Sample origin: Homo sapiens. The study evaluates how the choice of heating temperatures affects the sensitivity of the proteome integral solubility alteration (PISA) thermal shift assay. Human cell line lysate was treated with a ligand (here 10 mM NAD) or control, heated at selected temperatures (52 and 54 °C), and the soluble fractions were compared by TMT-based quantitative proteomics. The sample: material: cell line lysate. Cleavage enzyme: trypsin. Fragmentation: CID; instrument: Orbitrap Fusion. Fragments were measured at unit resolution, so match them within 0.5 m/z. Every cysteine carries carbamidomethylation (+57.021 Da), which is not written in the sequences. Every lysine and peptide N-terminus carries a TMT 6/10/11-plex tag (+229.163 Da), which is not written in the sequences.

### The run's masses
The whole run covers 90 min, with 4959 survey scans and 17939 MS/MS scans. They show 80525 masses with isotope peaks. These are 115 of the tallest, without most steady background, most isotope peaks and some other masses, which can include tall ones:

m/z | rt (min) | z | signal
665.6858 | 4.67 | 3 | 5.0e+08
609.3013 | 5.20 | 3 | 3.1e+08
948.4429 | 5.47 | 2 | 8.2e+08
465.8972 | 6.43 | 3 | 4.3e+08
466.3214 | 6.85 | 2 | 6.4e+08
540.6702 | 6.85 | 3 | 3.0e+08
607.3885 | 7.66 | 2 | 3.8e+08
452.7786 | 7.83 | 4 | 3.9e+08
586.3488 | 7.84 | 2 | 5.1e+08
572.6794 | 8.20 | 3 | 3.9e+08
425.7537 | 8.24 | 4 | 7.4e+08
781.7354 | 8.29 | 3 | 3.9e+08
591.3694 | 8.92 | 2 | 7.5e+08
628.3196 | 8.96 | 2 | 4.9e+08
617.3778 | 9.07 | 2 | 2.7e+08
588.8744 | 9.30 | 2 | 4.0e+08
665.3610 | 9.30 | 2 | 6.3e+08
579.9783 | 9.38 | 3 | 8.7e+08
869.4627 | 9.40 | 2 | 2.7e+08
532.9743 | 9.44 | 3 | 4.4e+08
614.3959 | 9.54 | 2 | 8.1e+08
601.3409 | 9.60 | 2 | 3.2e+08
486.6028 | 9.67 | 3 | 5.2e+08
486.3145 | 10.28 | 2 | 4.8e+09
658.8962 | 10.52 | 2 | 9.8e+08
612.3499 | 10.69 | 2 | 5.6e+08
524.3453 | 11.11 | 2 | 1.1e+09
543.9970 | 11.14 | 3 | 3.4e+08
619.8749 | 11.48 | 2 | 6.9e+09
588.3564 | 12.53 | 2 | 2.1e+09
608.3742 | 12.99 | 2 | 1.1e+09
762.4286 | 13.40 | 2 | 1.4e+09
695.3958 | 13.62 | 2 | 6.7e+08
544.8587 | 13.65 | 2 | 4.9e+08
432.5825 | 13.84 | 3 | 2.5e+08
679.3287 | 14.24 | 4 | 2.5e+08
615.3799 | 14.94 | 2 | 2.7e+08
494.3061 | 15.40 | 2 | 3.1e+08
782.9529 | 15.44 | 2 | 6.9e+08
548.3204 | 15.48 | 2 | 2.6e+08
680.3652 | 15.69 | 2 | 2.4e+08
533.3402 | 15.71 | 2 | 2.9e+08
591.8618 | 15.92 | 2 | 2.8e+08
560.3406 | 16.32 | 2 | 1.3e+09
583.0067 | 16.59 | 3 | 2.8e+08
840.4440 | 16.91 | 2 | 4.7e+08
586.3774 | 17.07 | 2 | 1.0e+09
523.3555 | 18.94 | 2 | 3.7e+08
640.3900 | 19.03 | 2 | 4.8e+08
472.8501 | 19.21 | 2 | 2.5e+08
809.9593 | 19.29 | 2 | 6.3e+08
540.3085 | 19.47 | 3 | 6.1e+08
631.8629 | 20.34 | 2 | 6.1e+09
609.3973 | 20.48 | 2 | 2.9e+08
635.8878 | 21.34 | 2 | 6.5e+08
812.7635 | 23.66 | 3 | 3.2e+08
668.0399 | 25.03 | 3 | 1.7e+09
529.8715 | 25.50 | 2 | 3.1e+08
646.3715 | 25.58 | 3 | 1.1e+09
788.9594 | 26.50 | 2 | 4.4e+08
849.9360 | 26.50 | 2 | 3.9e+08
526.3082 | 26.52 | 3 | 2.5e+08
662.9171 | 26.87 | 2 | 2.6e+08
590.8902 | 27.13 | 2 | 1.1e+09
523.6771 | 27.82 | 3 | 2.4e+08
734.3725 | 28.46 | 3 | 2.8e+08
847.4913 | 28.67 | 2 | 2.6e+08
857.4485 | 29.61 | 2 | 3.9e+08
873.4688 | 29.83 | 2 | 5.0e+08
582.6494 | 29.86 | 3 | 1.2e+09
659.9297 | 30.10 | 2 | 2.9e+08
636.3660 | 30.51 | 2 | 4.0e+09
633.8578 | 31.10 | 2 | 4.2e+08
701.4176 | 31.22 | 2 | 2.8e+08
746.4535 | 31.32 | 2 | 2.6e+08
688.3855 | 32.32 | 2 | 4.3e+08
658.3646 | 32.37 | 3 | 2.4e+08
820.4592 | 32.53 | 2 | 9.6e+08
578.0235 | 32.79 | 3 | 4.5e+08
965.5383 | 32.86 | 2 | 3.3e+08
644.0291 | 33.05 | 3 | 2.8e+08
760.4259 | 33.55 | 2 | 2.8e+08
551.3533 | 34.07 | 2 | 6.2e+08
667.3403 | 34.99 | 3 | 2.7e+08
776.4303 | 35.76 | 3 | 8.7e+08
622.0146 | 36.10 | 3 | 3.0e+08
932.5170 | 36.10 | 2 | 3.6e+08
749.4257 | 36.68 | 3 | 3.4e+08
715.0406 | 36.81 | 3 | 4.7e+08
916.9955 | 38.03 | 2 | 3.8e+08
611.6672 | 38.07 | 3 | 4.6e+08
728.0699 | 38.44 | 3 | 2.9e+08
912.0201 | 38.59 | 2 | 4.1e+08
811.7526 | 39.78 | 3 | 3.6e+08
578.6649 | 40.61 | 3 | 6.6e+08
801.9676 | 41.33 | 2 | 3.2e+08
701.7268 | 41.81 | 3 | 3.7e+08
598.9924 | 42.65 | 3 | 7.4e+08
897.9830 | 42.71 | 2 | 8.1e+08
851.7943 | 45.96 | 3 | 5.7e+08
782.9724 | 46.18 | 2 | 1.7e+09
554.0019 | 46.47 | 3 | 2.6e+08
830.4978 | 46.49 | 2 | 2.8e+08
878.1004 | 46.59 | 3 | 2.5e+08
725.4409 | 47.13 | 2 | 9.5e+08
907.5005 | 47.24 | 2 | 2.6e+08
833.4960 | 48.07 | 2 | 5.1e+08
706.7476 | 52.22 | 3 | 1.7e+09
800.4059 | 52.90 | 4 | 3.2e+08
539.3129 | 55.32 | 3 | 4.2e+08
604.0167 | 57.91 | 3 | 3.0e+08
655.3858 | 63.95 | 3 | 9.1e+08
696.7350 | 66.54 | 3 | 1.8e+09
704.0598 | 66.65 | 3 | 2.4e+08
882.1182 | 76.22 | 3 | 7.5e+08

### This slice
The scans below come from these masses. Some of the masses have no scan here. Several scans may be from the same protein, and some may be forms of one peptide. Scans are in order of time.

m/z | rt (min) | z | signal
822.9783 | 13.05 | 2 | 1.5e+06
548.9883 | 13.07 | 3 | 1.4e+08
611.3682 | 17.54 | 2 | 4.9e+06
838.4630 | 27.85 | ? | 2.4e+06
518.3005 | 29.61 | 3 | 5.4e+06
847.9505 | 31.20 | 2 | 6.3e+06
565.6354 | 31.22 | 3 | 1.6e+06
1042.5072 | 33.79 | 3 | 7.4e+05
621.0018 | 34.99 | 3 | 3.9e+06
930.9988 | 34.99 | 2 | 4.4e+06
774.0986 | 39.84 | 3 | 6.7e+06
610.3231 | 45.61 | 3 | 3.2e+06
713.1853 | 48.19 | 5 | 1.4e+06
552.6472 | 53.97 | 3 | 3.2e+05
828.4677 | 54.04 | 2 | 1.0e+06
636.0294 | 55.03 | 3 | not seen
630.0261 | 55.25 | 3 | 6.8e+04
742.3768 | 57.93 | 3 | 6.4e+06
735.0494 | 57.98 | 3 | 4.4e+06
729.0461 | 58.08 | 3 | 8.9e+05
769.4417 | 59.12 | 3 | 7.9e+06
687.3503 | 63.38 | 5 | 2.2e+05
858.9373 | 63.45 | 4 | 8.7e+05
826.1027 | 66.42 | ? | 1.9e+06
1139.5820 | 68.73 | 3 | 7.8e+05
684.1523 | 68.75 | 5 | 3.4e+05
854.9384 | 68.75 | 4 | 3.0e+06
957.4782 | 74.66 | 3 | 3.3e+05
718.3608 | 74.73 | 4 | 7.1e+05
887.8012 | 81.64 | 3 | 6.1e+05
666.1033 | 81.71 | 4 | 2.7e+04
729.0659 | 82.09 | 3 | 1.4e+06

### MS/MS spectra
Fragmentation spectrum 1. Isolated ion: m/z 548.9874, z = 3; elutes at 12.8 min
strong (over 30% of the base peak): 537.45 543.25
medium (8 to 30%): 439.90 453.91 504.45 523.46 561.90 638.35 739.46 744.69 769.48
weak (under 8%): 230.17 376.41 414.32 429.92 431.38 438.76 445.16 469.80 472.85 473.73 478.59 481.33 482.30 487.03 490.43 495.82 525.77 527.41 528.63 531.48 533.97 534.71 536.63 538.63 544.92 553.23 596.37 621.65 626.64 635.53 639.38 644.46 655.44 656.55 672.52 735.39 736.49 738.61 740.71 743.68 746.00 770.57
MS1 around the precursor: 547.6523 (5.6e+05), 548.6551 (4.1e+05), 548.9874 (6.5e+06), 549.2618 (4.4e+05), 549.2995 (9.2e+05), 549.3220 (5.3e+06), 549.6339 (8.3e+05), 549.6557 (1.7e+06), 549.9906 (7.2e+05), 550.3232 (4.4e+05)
What each peak is: 523.46 y2 +FK, 638.35 y3 +D, 739.46 y4 +T, 438.76 y5^2 +H, 527.41 b3 +AIL, 655.44 b4 +Q, 769.48 b5 +N, 453.91 b6^2 +H, 504.45 b7^2 +T, 561.90 b8^2 +D, 635.53 b9^2 +F, 543.25 p-H2O^3, 639.38 y3 iso1, 656.55 b4 iso1, 770.57 b5 iso1
Assignment: AILQNHTDFK - 99%
Protein: Histone-arginine methyltransferase CARM1 (CARM1, Q86X55)

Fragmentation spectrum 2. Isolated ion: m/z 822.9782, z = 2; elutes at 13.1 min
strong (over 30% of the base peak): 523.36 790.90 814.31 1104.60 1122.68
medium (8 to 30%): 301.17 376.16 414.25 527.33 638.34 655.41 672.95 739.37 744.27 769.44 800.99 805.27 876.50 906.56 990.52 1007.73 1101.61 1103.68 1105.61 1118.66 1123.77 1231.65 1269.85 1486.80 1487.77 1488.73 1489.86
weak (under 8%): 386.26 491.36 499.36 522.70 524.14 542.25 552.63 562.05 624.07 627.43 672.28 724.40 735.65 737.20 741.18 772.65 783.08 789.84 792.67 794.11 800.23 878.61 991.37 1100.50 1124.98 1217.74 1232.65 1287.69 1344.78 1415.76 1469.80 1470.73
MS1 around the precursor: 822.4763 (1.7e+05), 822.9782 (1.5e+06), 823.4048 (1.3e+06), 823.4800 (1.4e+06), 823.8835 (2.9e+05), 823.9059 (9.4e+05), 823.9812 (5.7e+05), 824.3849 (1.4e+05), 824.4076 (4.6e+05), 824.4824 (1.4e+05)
Same neutral mass as scan 1, at another charge and at about the same time. Shared peaks include that scan's b3, b4, b5, y2, y3 and y4.
What each peak is: 376.16 y1 +K, 523.36 y2 +F, 638.34 y3 +D, 739.37 y4 +T, 876.50 y5 +H, 990.52 y6 +N, 1118.66 y7 +Q, 1231.65 y8 +L, 1344.78 y9 +I, 672.95 y9^2, 301.17 b1 +A, 414.25 b2 +I, 527.33 b3 +L, 655.41 b4 +Q, 769.44 b5 +N, 906.56 b6 +H, 1122.68 b8 +TD, 1100.50 y7-H2O, 1101.61 y7-NH3, 1104.60 b8-H2O, 386.26 a2, 499.36 a3, 627.43 a4, 878.61 a6, 814.31 p-H2O^2, 991.37 y6 iso1, 1123.77 b8 iso1, 1232.65 y8 iso1
Assignment: AILQNHTDFK - 99%
Protein: Histone-arginine methyltransferase CARM1 (CARM1, Q86X55)

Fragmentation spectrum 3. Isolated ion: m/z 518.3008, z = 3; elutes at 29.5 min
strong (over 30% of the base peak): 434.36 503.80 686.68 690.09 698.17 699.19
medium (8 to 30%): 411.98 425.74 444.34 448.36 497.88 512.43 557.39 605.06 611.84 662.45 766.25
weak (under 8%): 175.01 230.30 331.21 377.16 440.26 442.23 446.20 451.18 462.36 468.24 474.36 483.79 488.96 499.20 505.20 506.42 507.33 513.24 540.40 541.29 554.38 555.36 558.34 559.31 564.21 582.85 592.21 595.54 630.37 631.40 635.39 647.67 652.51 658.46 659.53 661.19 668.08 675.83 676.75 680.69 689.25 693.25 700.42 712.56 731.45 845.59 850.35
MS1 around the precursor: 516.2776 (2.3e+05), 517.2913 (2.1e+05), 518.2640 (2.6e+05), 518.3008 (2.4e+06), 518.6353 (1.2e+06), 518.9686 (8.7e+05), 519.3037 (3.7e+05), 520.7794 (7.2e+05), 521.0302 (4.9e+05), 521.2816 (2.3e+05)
What each peak is: 446.20 y4, 559.31 y5 +I, 630.37 y6 +A, 731.45 y7 +T, 845.59 y8 +N, 611.84 y11^2 +LLE(+21.98), 331.21 b1 +T, 444.34 b2 +L, 557.39 b3 +L, 411.98 b5^2 +E(+21.98)N, 497.88 b7^2 +TA, 605.06 b9^2 +IT, 690.09 b11^2 +IG, 512.43 p-H2O^3, 558.34 b3 iso1, 631.40 y6 iso1
Assignment: TLLENTAITIGR + a sodium ion in place of a proton (+21.982 Da) (site open) - 40%
Protein: Transportin-1 (TNPO1, Q92973), if the peptide is right

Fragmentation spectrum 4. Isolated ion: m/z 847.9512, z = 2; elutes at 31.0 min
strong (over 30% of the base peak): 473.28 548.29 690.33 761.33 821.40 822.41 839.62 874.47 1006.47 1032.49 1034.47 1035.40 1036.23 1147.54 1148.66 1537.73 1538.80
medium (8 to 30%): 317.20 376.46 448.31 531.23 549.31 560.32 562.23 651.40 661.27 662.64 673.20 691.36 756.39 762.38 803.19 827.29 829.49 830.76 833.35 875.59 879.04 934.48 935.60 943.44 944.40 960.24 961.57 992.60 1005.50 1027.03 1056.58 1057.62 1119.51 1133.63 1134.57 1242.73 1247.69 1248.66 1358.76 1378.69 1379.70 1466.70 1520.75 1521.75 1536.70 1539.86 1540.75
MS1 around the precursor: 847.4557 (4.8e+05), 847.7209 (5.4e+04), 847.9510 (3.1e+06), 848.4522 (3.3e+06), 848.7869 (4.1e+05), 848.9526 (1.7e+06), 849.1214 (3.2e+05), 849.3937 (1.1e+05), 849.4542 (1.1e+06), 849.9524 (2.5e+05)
What each peak is: 548.29 y4, 661.27 y5 +I, 821.40 y6 +C, 934.48 y7 +I, 1005.50 y8 +A, 1133.63 y9 +Q, 1247.69 y10 +N, 1378.69 y11 +M, 317.20 b1 +S, 448.31 b2 +M, 562.23 b3 +N, 690.33 b4 +Q, 761.33 b5 +A, 874.47 b6 +I, 1034.47 b7 +C, 1147.54 b8 +I, 1520.75 b11 +PLY, 531.23 y4-NH3, 673.20 b4-NH3, 549.31 y4 iso1, 691.36 b4 iso1, 762.38 b5 iso1, 1035.40 b7 iso1, 1521.75 b11 iso1
Assignment: SMNQAICIPLYR - 99%
Protein: Anaphase-promoting complex subunit 4 (ANAPC4, Q9UJX5)

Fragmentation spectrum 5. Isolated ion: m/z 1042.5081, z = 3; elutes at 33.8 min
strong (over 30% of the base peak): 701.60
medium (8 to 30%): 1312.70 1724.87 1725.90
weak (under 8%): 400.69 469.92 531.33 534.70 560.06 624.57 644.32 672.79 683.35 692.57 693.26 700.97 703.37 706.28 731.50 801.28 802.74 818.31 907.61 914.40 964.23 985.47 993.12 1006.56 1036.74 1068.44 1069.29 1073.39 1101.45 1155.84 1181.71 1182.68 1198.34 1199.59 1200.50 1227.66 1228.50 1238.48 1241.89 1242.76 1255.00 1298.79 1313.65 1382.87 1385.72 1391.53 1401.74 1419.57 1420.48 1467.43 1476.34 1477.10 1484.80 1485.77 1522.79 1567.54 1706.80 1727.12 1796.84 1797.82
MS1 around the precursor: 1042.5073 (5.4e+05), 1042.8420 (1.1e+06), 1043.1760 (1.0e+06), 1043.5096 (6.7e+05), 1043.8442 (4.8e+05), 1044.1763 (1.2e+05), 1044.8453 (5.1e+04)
What each peak is: 644.32 y5, 400.69 y6^2 +R, 560.06 y10^2, 1401.74 y13 +GPE, 701.60 y13^2, 907.61 y17^2, 964.23 y18^2 +L, 1198.34 y22^2, 531.33 b3 +DGE, 731.50 b5 +SL, 818.31 b6 +S, 1068.44 b8 +YS, 1199.59 b9 +M, 1312.70 b10 +L, 1724.87 b14, 1241.89 b22^2, 1476.34 b26^2, 692.57 y13-H2O^2, 1181.71 b9-H2O, 1069.29 b8 iso1, 1182.68 b9-H2O iso1, 1200.50 b9 iso1, 1313.65 b10 iso1, 1725.90 b14 iso1
Assignment: DGESLSYSMLPLSDGPEGSSSRPQMIR - 99%
Protein: ZZ-type zinc finger-containing protein 3 (ZZZ3, Q8IYH5)

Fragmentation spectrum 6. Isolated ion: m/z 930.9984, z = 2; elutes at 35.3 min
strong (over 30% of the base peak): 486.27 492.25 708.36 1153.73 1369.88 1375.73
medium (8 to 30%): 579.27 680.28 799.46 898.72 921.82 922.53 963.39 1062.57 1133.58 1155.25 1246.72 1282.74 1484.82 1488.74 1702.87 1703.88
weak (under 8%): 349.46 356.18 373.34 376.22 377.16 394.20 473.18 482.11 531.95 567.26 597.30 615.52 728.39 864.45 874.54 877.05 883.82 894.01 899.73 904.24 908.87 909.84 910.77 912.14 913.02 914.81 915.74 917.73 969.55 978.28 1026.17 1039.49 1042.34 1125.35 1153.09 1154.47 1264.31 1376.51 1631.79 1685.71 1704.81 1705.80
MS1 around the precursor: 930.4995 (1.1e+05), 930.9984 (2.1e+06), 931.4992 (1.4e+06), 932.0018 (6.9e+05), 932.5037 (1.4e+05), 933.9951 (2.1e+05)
What each peak is: 373.34 y3 +PTR, 486.27 y4 +L, 728.39 y6 +LE, 799.46 y7 +A, 898.72 y8 +V, 969.55 y9 +A, 1153.73 y11 +PS, 1282.74 y12 +E, 1369.88 y13 +S, 1484.82 y14 +D, 377.16 b1 +F, 492.25 b2 +D, 579.27 b3 +S, 708.36 b4 +E, 963.39 b7 +PSA, 1062.57 b8 +V, 1133.58 b9 +A, 1246.72 b10 +L, 1375.73 b11 +E, 1488.74 b12 +L, 356.18 y3-NH3, 597.30 y5-H2O, 874.54 b6-H2O, 680.28 a4, 864.45 a6, 921.82 p-H2O^2, 899.73 y8 iso1
Assignment: FDSEPSAVALELPTR - 99%
Protein: Protein SON (SON, P18583)

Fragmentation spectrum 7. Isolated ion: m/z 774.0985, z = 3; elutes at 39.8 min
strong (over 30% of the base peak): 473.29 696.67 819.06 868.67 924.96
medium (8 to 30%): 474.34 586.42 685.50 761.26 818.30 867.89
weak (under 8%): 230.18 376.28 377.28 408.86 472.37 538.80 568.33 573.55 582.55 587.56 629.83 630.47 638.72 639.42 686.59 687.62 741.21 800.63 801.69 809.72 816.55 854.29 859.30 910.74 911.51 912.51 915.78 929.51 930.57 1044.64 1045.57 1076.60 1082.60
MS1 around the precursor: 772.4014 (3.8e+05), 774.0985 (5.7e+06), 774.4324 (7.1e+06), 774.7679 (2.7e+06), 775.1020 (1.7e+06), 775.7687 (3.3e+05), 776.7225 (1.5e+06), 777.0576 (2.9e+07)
What each peak is: 376.28 y1 +K, 473.29 y2 +P, 586.42 y3 +L, 685.50 y4 +V, 800.63 y5 +D, 1044.64 y7 +DE, 1076.60 b7, 582.55 b8^2 +S, 638.72 b9^2 +L, 761.26 b11^2 +DE, 818.30 b12^2 +D, 867.89 b13^2 +V, 924.96 b14^2 +L, 696.67 y10^2 or b10^2, 377.28 y1 iso1, 474.34 y2 iso1, 587.56 y3 iso1, 686.59 y4 iso1, 801.69 y5 iso1, 1045.57 y7 iso1
Assignment: TRAEEIFSLDEDVLPK - 99%
Protein: CUB domain-containing protein 1 (CDCP1, Q9H5V8)

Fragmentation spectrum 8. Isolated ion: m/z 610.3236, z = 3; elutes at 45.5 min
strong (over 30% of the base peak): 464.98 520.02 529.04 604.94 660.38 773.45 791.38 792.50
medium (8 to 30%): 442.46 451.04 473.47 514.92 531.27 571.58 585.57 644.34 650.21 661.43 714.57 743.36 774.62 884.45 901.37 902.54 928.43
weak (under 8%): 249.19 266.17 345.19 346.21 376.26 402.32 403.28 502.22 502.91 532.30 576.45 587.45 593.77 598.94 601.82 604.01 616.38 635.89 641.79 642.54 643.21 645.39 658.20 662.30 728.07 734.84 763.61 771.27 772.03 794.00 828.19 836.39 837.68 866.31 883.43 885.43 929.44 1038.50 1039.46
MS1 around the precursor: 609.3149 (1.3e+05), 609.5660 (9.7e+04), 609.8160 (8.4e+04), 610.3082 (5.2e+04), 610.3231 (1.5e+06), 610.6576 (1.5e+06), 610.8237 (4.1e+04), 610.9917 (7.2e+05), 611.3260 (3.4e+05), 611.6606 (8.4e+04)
What each peak is: 402.32 y3 +NLR, 660.38 y5 +EE, 773.45 y6 +I, 901.37 y7 +Q, 451.04 y7^2, 520.02 y8^2 +H, 593.77 y9^2 +F, 743.36 y11^2 +WL, 345.19 b1 +D, 644.34 b3 +WL, 791.38 b4 +F, 928.43 b5 +H, 464.98 b5^2, 529.04 b6^2 +Q, 585.57 b7^2 +I, 714.57 b9^2 +EE, 771.27 b10^2 +N, 828.19 b11^2 +L, 883.43 y7-H2O, 884.45 y7-NH3, 442.46 y7-H2O^2, 531.27 y4 or b2, 650.21 y10^2 or b8^2, 403.28 y3 iso1, 645.39 b3 iso1, 661.43 y5 iso1, 774.62 y6 iso1, 885.43 y7-NH3 iso1, 902.54 y7 iso1, 929.44 b5 iso1
Assignment: DWLFHQIEENLR - 99%
Protein: Protein TANC1 (TANC1, Q9C0D5)

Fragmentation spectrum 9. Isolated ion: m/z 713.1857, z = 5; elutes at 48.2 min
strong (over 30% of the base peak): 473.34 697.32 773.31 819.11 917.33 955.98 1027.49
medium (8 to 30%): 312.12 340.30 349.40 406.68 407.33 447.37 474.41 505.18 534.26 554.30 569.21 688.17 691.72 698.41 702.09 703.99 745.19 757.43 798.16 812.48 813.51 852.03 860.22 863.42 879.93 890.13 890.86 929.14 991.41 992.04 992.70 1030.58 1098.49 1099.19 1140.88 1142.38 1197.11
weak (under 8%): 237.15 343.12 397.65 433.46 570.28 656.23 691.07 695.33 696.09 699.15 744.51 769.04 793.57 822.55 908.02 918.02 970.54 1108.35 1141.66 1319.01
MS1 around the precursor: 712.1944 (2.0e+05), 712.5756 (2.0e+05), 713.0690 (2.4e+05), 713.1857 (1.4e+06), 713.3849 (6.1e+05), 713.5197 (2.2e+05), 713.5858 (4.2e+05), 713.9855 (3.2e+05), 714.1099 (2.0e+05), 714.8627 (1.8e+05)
What each peak is: 473.34 y2 +PK, 237.15 y2^2, 812.48 y5 +PEL, 406.68 y5^2, 769.04 y11^2, 757.43 y18^3, 819.11 y20^3 +PS, 890.13 y22^3 +DV, 955.98 y24^3 +PV, 343.12 b1 +L, 569.21 b3 +PE, 697.32 b4 +Q, 447.37 b6^2 +PV, 1319.01 b22^2, 991.41 b7-NH3, 917.33 y23-H2O^3 or b23^3, 474.41 y2 iso1, 698.41 b4 iso1
Assignment: LPEQPVDVPSEIADSSMTRPQELPELPK picked at isotope +1 - 90%
Protein: Protein SON (SON, P18583)

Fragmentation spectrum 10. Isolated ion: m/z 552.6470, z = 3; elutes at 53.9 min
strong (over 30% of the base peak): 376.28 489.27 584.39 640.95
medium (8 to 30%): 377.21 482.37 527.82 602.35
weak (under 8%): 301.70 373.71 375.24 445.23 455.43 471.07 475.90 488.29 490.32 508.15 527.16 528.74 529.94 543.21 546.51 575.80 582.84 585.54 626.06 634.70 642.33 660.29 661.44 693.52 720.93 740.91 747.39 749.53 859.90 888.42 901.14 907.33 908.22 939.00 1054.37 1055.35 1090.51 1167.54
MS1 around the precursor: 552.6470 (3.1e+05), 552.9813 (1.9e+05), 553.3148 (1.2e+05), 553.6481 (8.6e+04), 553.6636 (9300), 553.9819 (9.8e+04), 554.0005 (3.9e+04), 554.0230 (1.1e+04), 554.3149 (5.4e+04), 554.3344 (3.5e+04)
What each peak is: 376.28 y1 +K, 489.27 y2 +I, 602.35 y3 +L, 749.53 y4 +F, 660.29 b4, 747.39 b5 +S, 907.33 b6 +C, 1054.37 b7 +F, 527.82 b7^2, 1167.54 b8 +L, 640.95 b9^2 +I, 642.33 b4-H2O, 445.23 b6-H2O^2, 584.39 b8^2 or y3-H2O, 377.21 y1 iso1, 490.32 y2 iso1, 661.44 b4 iso1, 908.22 b6 iso1, 1055.35 b7 iso1
Assignment: MDALSCFLIK - 99%
Protein: Protein TANC1 (TANC1, Q9C0D5)

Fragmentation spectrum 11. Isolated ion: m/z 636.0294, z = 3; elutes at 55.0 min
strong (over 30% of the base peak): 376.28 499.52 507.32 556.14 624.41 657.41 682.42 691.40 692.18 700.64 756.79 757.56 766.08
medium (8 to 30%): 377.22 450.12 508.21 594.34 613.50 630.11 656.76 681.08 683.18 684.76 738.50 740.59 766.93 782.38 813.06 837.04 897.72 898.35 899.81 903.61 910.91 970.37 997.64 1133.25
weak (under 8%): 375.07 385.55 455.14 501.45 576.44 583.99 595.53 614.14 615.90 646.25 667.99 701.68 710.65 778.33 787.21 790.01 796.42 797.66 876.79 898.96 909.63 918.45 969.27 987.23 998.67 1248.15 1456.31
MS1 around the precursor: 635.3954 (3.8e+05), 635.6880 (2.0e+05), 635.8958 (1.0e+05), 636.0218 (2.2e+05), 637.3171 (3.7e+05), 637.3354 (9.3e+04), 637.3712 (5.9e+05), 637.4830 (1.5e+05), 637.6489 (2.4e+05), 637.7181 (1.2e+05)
What each peak is: 376.28 y1 +K, 507.32 y2 +M, 594.34 y3 +S, 796.42 y5 +DS, 909.63 y6 +I, 455.14 y6^2, 657.41 b4, 898.35 b6 +LQ, 450.12 b6^2, 997.64 b7 +V, 499.52 b7^2, 556.14 b8^2 +I, 613.50 b9^2 +D, 656.76 b10^2 +S, 700.64 b11^2 +S, 766.08 b12^2 +M, 576.44 y3-H2O, 778.33 y5-H2O, 691.40 b11-H2O^2, 756.79 b12-H2O^2, 630.11 p-H2O^3, 377.22 y1 iso1, 508.21 y2 iso1, 595.53 y3 iso1, 998.67 b7 iso1
Assignment: ANELLQVIDSSMK - 99%
Protein: Anaphase-promoting complex subunit 4 (ANAPC4, Q9UJX5)

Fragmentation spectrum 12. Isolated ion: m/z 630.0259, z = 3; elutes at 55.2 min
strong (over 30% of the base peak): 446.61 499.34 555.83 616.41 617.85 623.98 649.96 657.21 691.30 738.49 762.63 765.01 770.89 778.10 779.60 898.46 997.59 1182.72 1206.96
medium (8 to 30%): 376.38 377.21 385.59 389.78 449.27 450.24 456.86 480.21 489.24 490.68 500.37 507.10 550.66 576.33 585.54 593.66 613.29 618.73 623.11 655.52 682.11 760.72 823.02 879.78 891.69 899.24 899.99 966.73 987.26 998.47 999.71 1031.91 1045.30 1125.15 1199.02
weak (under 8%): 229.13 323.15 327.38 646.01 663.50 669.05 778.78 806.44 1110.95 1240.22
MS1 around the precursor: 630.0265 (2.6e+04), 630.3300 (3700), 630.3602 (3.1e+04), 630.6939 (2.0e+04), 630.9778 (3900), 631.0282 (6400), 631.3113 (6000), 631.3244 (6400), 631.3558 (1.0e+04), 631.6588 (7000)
Compared with scan 11, this peptide measures about 18.01 Da lighter. Shared peaks include that scan's b6, b7, b7^2, b8^2, b9^2, y1 and y2. Shifted by that mass, divided by the ion's charge: that scan's b11^2 to 691.30, y3 to 576.33, y5 to 778.10, y6^2 to 446.61.
What each peak is: 376.38 y1 +K, 507.10 y2 +M, 576.33 y3 +S(-18.01), 663.50 y4 +S, 778.10 y5 +D, 389.78 y5^2, 446.61 y6^2 +I, 616.41 y9^2 +LQV, 898.46 b6, 997.59 b7 +V, 499.34 b7^2, 555.83 b8^2 +I, 613.29 b9^2 +D, 691.30 b11^2 +SS(-18.01), 489.24 y2-H2O, 657.21 b4 or b10^2, 623.98 p-H2O^3, 998.47 b7 iso1
Assignment: ANELLQVIDSS(-18.01)MK - 75%; alternatively ANELLQVIDS(-18.01)SMK - 15%
Protein: Anaphase-promoting complex subunit 4 (ANAPC4, Q9UJX5)

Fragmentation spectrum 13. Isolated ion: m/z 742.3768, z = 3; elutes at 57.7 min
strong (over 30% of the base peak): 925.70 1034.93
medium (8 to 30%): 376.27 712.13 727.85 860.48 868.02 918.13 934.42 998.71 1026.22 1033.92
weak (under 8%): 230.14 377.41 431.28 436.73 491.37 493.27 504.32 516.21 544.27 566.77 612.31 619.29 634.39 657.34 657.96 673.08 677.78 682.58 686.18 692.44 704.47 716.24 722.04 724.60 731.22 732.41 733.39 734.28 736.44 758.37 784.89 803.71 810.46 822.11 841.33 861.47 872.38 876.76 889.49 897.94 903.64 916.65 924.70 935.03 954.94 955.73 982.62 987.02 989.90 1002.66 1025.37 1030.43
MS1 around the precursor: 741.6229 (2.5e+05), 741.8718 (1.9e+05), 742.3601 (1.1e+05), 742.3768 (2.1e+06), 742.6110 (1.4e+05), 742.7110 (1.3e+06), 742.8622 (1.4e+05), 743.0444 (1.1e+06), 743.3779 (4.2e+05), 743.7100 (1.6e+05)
What each peak is: -
Assignment: unidentified

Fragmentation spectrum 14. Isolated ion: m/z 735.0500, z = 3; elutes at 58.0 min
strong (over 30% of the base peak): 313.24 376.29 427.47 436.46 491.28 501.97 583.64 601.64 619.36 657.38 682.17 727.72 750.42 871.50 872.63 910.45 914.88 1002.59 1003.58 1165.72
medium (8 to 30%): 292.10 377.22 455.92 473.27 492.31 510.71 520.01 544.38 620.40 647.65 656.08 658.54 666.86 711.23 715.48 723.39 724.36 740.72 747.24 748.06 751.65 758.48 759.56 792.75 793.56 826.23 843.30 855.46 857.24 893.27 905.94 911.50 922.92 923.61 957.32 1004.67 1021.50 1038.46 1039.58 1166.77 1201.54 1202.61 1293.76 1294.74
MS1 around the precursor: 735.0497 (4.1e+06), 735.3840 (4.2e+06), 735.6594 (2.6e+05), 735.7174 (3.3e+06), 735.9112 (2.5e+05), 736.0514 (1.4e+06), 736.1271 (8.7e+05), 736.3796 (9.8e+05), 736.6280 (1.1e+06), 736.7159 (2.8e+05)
What each peak is: 376.29 y1 +K, 491.28 y2 +D, 619.36 y3 +Q, 750.42 y4 +M, 910.45 y5 +C, 455.92 y5^2, 1038.46 y6 +Q, 1201.54 y7 +Y, 601.64 y7^2, 666.86 y8^2 +M, 723.39 y9^2 +L, 544.38 b3 +SNI, 657.38 b4 +L, 758.48 b5 +T, 871.50 b6 +L, 436.46 b6^2, 1002.59 b7 +M, 501.97 b7^2, 1165.72 b8 +Y, 583.64 b8^2, 1293.76 b9 +Q, 647.65 b9^2, 727.72 b10^2 +C, 857.24 b12^2 +MQ, 914.88 b13^2 +D, 473.27 y2-H2O, 1021.50 y6-NH3, 377.22 y1 iso1, 492.31 y2 iso1, 620.40 y3 iso1, 658.54 b4 iso1, 759.56 b5 iso1, 872.63 b6 iso1, 911.50 y5 iso1, 1003.58 b7 iso1, 1039.58 y6 iso1, 1166.77 b8 iso1, 1202.61 y7 iso1, 1294.74 b9 iso1
Assignment: SNILTLMYQCMQDK - 99%
Protein: Transportin-1 (TNPO1, Q92973)

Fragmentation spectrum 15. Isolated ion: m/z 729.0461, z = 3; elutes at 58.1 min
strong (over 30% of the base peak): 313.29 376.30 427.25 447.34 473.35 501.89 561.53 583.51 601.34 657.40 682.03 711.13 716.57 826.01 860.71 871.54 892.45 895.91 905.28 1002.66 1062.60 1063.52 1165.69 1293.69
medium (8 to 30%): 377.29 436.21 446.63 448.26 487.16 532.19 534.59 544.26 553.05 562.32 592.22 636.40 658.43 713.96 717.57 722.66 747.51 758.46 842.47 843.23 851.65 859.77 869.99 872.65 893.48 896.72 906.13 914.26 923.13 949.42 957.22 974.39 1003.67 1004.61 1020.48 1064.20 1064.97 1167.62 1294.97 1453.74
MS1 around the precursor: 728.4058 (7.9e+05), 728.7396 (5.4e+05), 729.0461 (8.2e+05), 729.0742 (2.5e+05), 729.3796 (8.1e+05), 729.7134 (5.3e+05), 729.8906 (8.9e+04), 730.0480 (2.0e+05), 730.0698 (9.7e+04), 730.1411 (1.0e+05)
Relative to scan 14, this peptide measures about 18.01 Da lighter. Recurring here: that scan's b5, b6, b7, b7^2, b8, b8^2, b9 and y1. Moved by the same mass, divided by the ion's charge: that scan's y2 to 473.35, y3 to 601.34, y5 to 892.45, y6 to 1020.48, y7^2 to 592.22.
What each peak is: 376.30 y1 +K, 473.35 y2 +D(-18.01), 601.34 y3 +Q, 892.45 y5 +CM, 1020.48 y6 +Q, 592.22 y7^2 +Y, 544.26 b3 +SNI, 657.40 b4 +L, 758.46 b5 +T, 871.54 b6 +L, 1002.66 b7 +M, 501.89 b7^2, 1165.69 b8 +Y, 583.51 b8^2, 1293.69 b9 +Q, 1453.74 b10 +C, 905.28 b13^2 +MQD(-18.01), 377.29 y1 iso1, 872.65 b6 iso1, 893.48 y5 iso1, 1003.67 b7 iso1
Assignment: SNILTLMYQCMQD(-18.01)K - 90%
Protein: Transportin-1 (TNPO1, Q92973)

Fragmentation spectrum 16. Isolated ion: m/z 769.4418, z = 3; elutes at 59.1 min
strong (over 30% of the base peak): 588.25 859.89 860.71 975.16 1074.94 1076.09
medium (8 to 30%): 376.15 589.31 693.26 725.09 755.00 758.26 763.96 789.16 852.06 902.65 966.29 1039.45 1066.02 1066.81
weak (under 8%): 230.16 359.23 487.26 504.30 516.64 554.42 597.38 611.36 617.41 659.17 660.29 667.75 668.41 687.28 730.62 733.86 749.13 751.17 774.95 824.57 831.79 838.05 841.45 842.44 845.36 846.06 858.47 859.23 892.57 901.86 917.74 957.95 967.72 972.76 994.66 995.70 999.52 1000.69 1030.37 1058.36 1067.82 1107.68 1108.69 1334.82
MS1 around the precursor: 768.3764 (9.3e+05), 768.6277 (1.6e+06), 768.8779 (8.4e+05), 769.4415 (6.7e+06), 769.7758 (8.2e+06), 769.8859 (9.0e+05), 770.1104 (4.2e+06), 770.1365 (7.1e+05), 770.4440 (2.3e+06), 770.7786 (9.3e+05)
What each peak is: -
Assignment: no confident match

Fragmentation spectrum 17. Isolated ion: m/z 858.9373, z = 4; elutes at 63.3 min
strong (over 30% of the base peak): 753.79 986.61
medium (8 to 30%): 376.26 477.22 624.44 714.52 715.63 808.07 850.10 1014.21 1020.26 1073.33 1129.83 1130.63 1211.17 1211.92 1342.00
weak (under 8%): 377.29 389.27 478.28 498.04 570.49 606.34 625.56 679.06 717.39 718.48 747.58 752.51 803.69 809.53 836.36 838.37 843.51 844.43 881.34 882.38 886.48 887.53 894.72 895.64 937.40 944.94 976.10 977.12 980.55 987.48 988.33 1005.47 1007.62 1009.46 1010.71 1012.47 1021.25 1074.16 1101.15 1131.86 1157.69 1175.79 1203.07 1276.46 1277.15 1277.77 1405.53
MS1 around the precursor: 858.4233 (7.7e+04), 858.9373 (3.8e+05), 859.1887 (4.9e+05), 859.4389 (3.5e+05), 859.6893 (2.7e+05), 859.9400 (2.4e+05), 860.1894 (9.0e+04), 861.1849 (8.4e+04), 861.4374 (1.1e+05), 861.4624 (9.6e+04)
What each peak is: 376.26 y1 +K, 477.22 y2 +T, 624.44 y3 +F, 752.51 y4 +Q, 1012.47 y6 +ME, 679.06 b10^2, 714.52 b11^2 +A, 836.36 b13^2 +PF, 1073.33 b17^2, 1129.83 b18^2 +L, 1211.17 b19^2 +Y, 606.34 y3-H2O, 753.79 b12-H2O^2, 478.28 y2 iso1, 625.56 y3 iso1
Assignment: M(+15.99)FPTIGDVHLAPFTDEQLYMEQFTK - 99%
Protein: Histone-arginine methyltransferase CARM1 (CARM1, Q86X55)

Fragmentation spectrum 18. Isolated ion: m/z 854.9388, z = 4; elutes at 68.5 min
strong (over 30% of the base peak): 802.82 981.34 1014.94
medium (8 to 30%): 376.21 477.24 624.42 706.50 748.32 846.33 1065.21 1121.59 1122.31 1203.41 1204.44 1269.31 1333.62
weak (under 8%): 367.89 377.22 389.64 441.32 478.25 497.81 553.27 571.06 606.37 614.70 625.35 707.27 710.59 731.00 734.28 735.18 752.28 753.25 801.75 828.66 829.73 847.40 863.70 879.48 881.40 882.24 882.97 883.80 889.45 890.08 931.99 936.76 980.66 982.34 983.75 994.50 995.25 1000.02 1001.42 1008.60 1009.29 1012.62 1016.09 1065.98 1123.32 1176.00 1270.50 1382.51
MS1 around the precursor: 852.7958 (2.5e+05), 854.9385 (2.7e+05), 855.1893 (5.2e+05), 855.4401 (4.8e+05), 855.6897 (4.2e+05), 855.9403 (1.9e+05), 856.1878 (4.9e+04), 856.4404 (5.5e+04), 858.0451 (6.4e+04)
Compared with scan 17, this peptide measures about 15.99 Da lighter. Shared peaks include scan 17's y1, y2, y3, y4 and y6. Moved by the same mass, divided by the ion's charge: scan 17's b13^2 to 828.66, b17^2 to 1065.21, b18^2 to 1121.59, b19^2 to 1203.41.
What each peak is: 376.21 y1 +K, 477.24 y2 +T, 624.42 y3 +F, 752.28 y4 +Q, 441.32 y5^2 +E, 1012.62 y6 +M, 828.66 b13^2, 936.76 b15^2 +TD, 1065.21 b17^2 +EQ, 1121.59 b18^2 +L, 1203.41 b19^2 +Y, 1333.62 b21^2 +ME, 606.37 y3-H2O, 706.50 b11^2 or b4, 377.22 y1 iso1, 478.25 y2 iso1, 625.35 y3 iso1, 753.25 y4 iso1
Assignment: MFPTIGDVHLAPFTDEQLYMEQFTK - 99%
Protein: Histone-arginine methyltransferase CARM1 (CARM1, Q86X55)

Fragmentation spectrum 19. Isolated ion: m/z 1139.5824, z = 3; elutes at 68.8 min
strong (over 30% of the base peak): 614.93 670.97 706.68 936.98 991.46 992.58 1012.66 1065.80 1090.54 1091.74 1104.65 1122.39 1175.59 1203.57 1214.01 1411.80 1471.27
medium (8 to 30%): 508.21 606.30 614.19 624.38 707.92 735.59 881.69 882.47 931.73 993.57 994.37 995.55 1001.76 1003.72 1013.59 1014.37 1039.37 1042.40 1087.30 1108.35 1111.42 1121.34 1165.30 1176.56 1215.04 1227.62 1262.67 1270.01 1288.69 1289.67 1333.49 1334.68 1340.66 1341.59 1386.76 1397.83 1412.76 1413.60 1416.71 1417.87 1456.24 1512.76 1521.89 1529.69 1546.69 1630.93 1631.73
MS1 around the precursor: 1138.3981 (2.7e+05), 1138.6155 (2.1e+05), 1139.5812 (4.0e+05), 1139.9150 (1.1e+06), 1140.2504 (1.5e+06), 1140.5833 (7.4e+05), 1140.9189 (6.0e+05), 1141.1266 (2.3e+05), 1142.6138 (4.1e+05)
The same neutral mass as scan 18, in a different charge state and at about the same time. Shared peaks include scan 18's b15^2, b19^2, y3 and y6.
What each peak is: 624.38 y3 +FTK, 1012.66 y6 +MEQ, 1175.59 y7 +Y, 1288.69 y8 +L, 1416.71 y9 +Q, 881.69 y12^2 +TDE, 1003.72 y14^2 +PF, 1039.37 y15^2 +A, 1214.01 y18^2 +VHL, 508.21 b2 +MF, 991.46 b7, 1090.54 b8 +V, 1227.62 b9 +H, 1340.66 b10 +L, 670.97 b10^2, 1411.80 b11 +A, 706.68 b11^2, 936.98 b15^2, 1203.57 b19^2, 995.55 y6-NH3, 992.58 b7 iso1, 1013.59 y6 iso1, 1176.56 y7 iso1, 1412.76 b11 iso1
Assignment: MFPTIGDVHLAPFTDEQLYMEQFTK - 99%
Protein: Histone-arginine methyltransferase CARM1 (CARM1, Q86X55)

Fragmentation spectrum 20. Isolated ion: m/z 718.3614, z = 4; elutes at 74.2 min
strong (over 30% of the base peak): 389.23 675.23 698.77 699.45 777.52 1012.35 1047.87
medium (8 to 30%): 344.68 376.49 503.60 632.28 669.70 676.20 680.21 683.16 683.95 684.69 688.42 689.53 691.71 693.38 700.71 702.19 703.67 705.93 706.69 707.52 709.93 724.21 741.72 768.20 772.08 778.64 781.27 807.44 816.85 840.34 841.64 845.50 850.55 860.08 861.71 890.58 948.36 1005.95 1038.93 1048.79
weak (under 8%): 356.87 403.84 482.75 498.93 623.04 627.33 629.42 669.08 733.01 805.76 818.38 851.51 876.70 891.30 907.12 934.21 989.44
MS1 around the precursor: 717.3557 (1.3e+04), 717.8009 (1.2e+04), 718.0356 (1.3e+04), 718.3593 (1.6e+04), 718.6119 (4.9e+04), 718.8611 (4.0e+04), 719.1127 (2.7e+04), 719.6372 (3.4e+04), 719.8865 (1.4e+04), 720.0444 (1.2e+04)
What each peak is: 680.21 y5, 777.52 y6 +P, 389.23 y6^2, 860.08 y14^2, 876.70 b6, 816.85 b12^2, 890.58 b13^2 +F, 1012.35 b15^2 +NE, 1047.87 b16^2 +A, 688.42 y11^2 or b4-H2O, 778.64 y6 iso1
Assignment: DITFVAEFLTEHFNEAPDLYNR - 98%
Protein: Anaphase-promoting complex subunit 4 (ANAPC4, Q9UJX5)

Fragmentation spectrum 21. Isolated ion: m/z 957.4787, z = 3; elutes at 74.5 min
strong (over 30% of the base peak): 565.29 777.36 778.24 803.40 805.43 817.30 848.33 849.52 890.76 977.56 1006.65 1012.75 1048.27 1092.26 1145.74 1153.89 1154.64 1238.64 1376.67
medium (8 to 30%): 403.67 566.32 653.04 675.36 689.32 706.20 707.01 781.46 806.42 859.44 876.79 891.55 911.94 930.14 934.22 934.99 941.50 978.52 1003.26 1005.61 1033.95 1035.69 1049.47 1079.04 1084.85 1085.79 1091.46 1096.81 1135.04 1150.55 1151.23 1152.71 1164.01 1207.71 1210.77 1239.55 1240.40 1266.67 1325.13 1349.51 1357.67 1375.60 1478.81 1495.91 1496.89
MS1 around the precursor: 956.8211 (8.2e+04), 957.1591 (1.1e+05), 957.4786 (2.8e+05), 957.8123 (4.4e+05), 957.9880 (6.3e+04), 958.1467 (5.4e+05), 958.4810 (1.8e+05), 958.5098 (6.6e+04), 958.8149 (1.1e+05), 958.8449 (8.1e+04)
Same neutral mass as scan 20, in a different charge state and at about the same time. The peaks in common include scan 20's b12^2, b13^2 and y6.
What each peak is: 565.29 y4, 777.36 y6 +PD, 848.33 y7 +A, 977.56 y8 +E, 1091.46 y9 +N, 1238.64 y10 +F, 1375.60 y11 +H, 803.40 y13^2 +TE, 1033.95 y17^2, 706.20 b4, 805.43 b5 +V, 1005.61 b7 +AE, 1152.71 b8 +F, 1495.91 b11 +LTE, 817.30 b12^2 +H, 890.76 b13^2 +F, 1153.89 b18^2, 566.32 y4 iso1, 806.42 b5 iso1, 978.52 y8 iso1, 1239.55 y10 iso1, 1496.89 b11 iso1
Assignment: DITFVAEFLTEHFNEAPDLYNR - 99%
Protein: Anaphase-promoting complex subunit 4 (ANAPC4, Q9UJX5)

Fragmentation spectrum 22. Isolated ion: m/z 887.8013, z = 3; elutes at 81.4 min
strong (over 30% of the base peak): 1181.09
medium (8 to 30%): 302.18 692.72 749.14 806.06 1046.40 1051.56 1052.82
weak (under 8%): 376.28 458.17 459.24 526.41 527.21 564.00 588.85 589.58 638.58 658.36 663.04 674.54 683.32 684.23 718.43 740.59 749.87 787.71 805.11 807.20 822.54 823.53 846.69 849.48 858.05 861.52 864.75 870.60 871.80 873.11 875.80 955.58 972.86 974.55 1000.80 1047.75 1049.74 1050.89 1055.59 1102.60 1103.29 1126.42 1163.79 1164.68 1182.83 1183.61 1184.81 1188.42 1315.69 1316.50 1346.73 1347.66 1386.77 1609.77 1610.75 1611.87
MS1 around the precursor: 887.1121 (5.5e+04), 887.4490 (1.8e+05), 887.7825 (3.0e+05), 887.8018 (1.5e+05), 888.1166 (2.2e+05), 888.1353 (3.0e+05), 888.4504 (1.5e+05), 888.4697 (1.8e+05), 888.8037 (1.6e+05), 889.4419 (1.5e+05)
What each peak is: 302.18 y2 +PW, 458.17 y3 +R, 822.54 b5, 588.85 b8^2 +PQE, 638.58 b9^2 +V, 1346.73 b10 +A, 1046.40 b16^2, 1102.60 b17^2 +I, 1181.09 b18^2 +R, 459.24 y3 iso1, 823.53 b5 iso1, 1347.66 b10 iso1
Assignment: LGYVCPQEVAPMLQQFIRPW - 99%
Protein: Transportin-1 (TNPO1, Q92973) (or a close relative)

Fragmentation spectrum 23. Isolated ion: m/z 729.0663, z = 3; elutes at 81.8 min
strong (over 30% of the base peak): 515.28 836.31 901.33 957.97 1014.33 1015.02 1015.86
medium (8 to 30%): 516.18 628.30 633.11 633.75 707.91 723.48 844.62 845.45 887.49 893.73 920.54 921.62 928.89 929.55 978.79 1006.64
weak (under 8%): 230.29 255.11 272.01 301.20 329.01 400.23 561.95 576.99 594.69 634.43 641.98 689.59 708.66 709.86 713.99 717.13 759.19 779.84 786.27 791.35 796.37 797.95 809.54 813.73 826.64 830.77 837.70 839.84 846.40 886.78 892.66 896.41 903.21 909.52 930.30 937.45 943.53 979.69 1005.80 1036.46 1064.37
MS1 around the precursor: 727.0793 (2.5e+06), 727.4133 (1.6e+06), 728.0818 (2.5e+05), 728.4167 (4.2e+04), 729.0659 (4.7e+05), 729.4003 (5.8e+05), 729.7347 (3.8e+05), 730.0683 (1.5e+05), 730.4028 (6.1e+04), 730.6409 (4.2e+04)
What each peak is: -
Assignment: none found

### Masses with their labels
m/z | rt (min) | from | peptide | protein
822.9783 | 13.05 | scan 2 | AILQNHTDFK | CARM1
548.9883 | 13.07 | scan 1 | AILQNHTDFK | CARM1
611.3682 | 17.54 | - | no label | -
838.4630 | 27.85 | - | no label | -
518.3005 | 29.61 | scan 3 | TLLENTAITIGR, carrying a sodium ion in place of a proton (+21.982 Da) at an undetermined site (only a guess) | TNPO1, if the peptide is right
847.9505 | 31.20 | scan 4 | SMNQAICIPLYR | ANAPC4
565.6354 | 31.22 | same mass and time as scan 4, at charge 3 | SMNQAICIPLYR | ANAPC4
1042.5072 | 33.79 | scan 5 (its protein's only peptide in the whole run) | DGESLSYSMLPLSDGPEGSSSRPQMIR | ZZZ3 (rests on one peptide)
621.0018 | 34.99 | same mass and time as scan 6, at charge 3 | FDSEPSAVALELPTR | SON
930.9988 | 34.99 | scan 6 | FDSEPSAVALELPTR | SON
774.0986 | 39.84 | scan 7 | TRAEEIFSLDEDVLPK | CDCP1
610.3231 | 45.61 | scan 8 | DWLFHQIEENLR | TANC1
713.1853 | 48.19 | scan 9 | LPEQPVDVPSEIADSSMTRPQELPELPK picked at isotope +1 | SON
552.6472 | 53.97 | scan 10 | MDALSCFLIK | TANC1
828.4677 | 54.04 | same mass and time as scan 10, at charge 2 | MDALSCFLIK | TANC1
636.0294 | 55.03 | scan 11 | ANELLQVIDSSMK | ANAPC4
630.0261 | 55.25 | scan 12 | ANELLQVIDSS(-18.01)MK (site uncertain) | ANAPC4
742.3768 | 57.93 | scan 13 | no label | -
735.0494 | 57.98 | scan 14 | SNILTLMYQCMQDK | TNPO1
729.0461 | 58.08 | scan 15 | SNILTLMYQCMQD(-18.01)K | TNPO1
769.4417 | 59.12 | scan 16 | no label | -
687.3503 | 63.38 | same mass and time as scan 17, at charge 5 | M(+15.99)FPTIGDVHLAPFTDEQLYMEQFTK | CARM1
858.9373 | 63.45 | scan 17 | M(+15.99)FPTIGDVHLAPFTDEQLYMEQFTK | CARM1
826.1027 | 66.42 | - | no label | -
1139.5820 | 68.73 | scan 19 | MFPTIGDVHLAPFTDEQLYMEQFTK | CARM1
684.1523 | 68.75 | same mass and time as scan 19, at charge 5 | MFPTIGDVHLAPFTDEQLYMEQFTK | CARM1
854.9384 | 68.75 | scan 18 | MFPTIGDVHLAPFTDEQLYMEQFTK | CARM1
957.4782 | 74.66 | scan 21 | DITFVAEFLTEHFNEAPDLYNR | ANAPC4
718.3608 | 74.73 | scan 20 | DITFVAEFLTEHFNEAPDLYNR | ANAPC4
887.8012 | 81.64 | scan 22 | LGYVCPQEVAPMLQQFIRPW | TNPO1 (or a close relative)
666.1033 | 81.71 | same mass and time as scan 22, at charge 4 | LGYVCPQEVAPMLQQFIRPW | TNPO1 (or a close relative)
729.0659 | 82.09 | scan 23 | no label | -

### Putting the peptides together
- Scans 1, 2, 17, 18 and 19: 2 peptides of Histone-arginine methyltransferase CARM1 (CARM1, Q86X55). These scans cover residues 175-184 and 285-309 of its 608 residues.
- Scans 4, 11, 12, 20 and 21: 3 peptides of Anaphase-promoting complex subunit 4 (ANAPC4, Q9UJX5). These scans cover residues 400-412, 444-465 and 547-558 of its 808 residues.
- Scans 6 and 9: 2 peptides of Protein SON (SON, P18583). These scans cover residues 158-172 and 339-366 of its 2426 residues.
- Scans 8 and 10: 2 peptides of Protein TANC1 (TANC1, Q9C0D5). These scans cover residues 389-400 and 795-804 of its 1861 residues.
- Scans 14, 15 and 22: 2 peptides of Transportin-1 (TNPO1, Q92973). These scans cover residues 674-687 and 786-805 of its 898 residues. 1 of the peptides could also come from a close relative. Scan 3 may belong here too.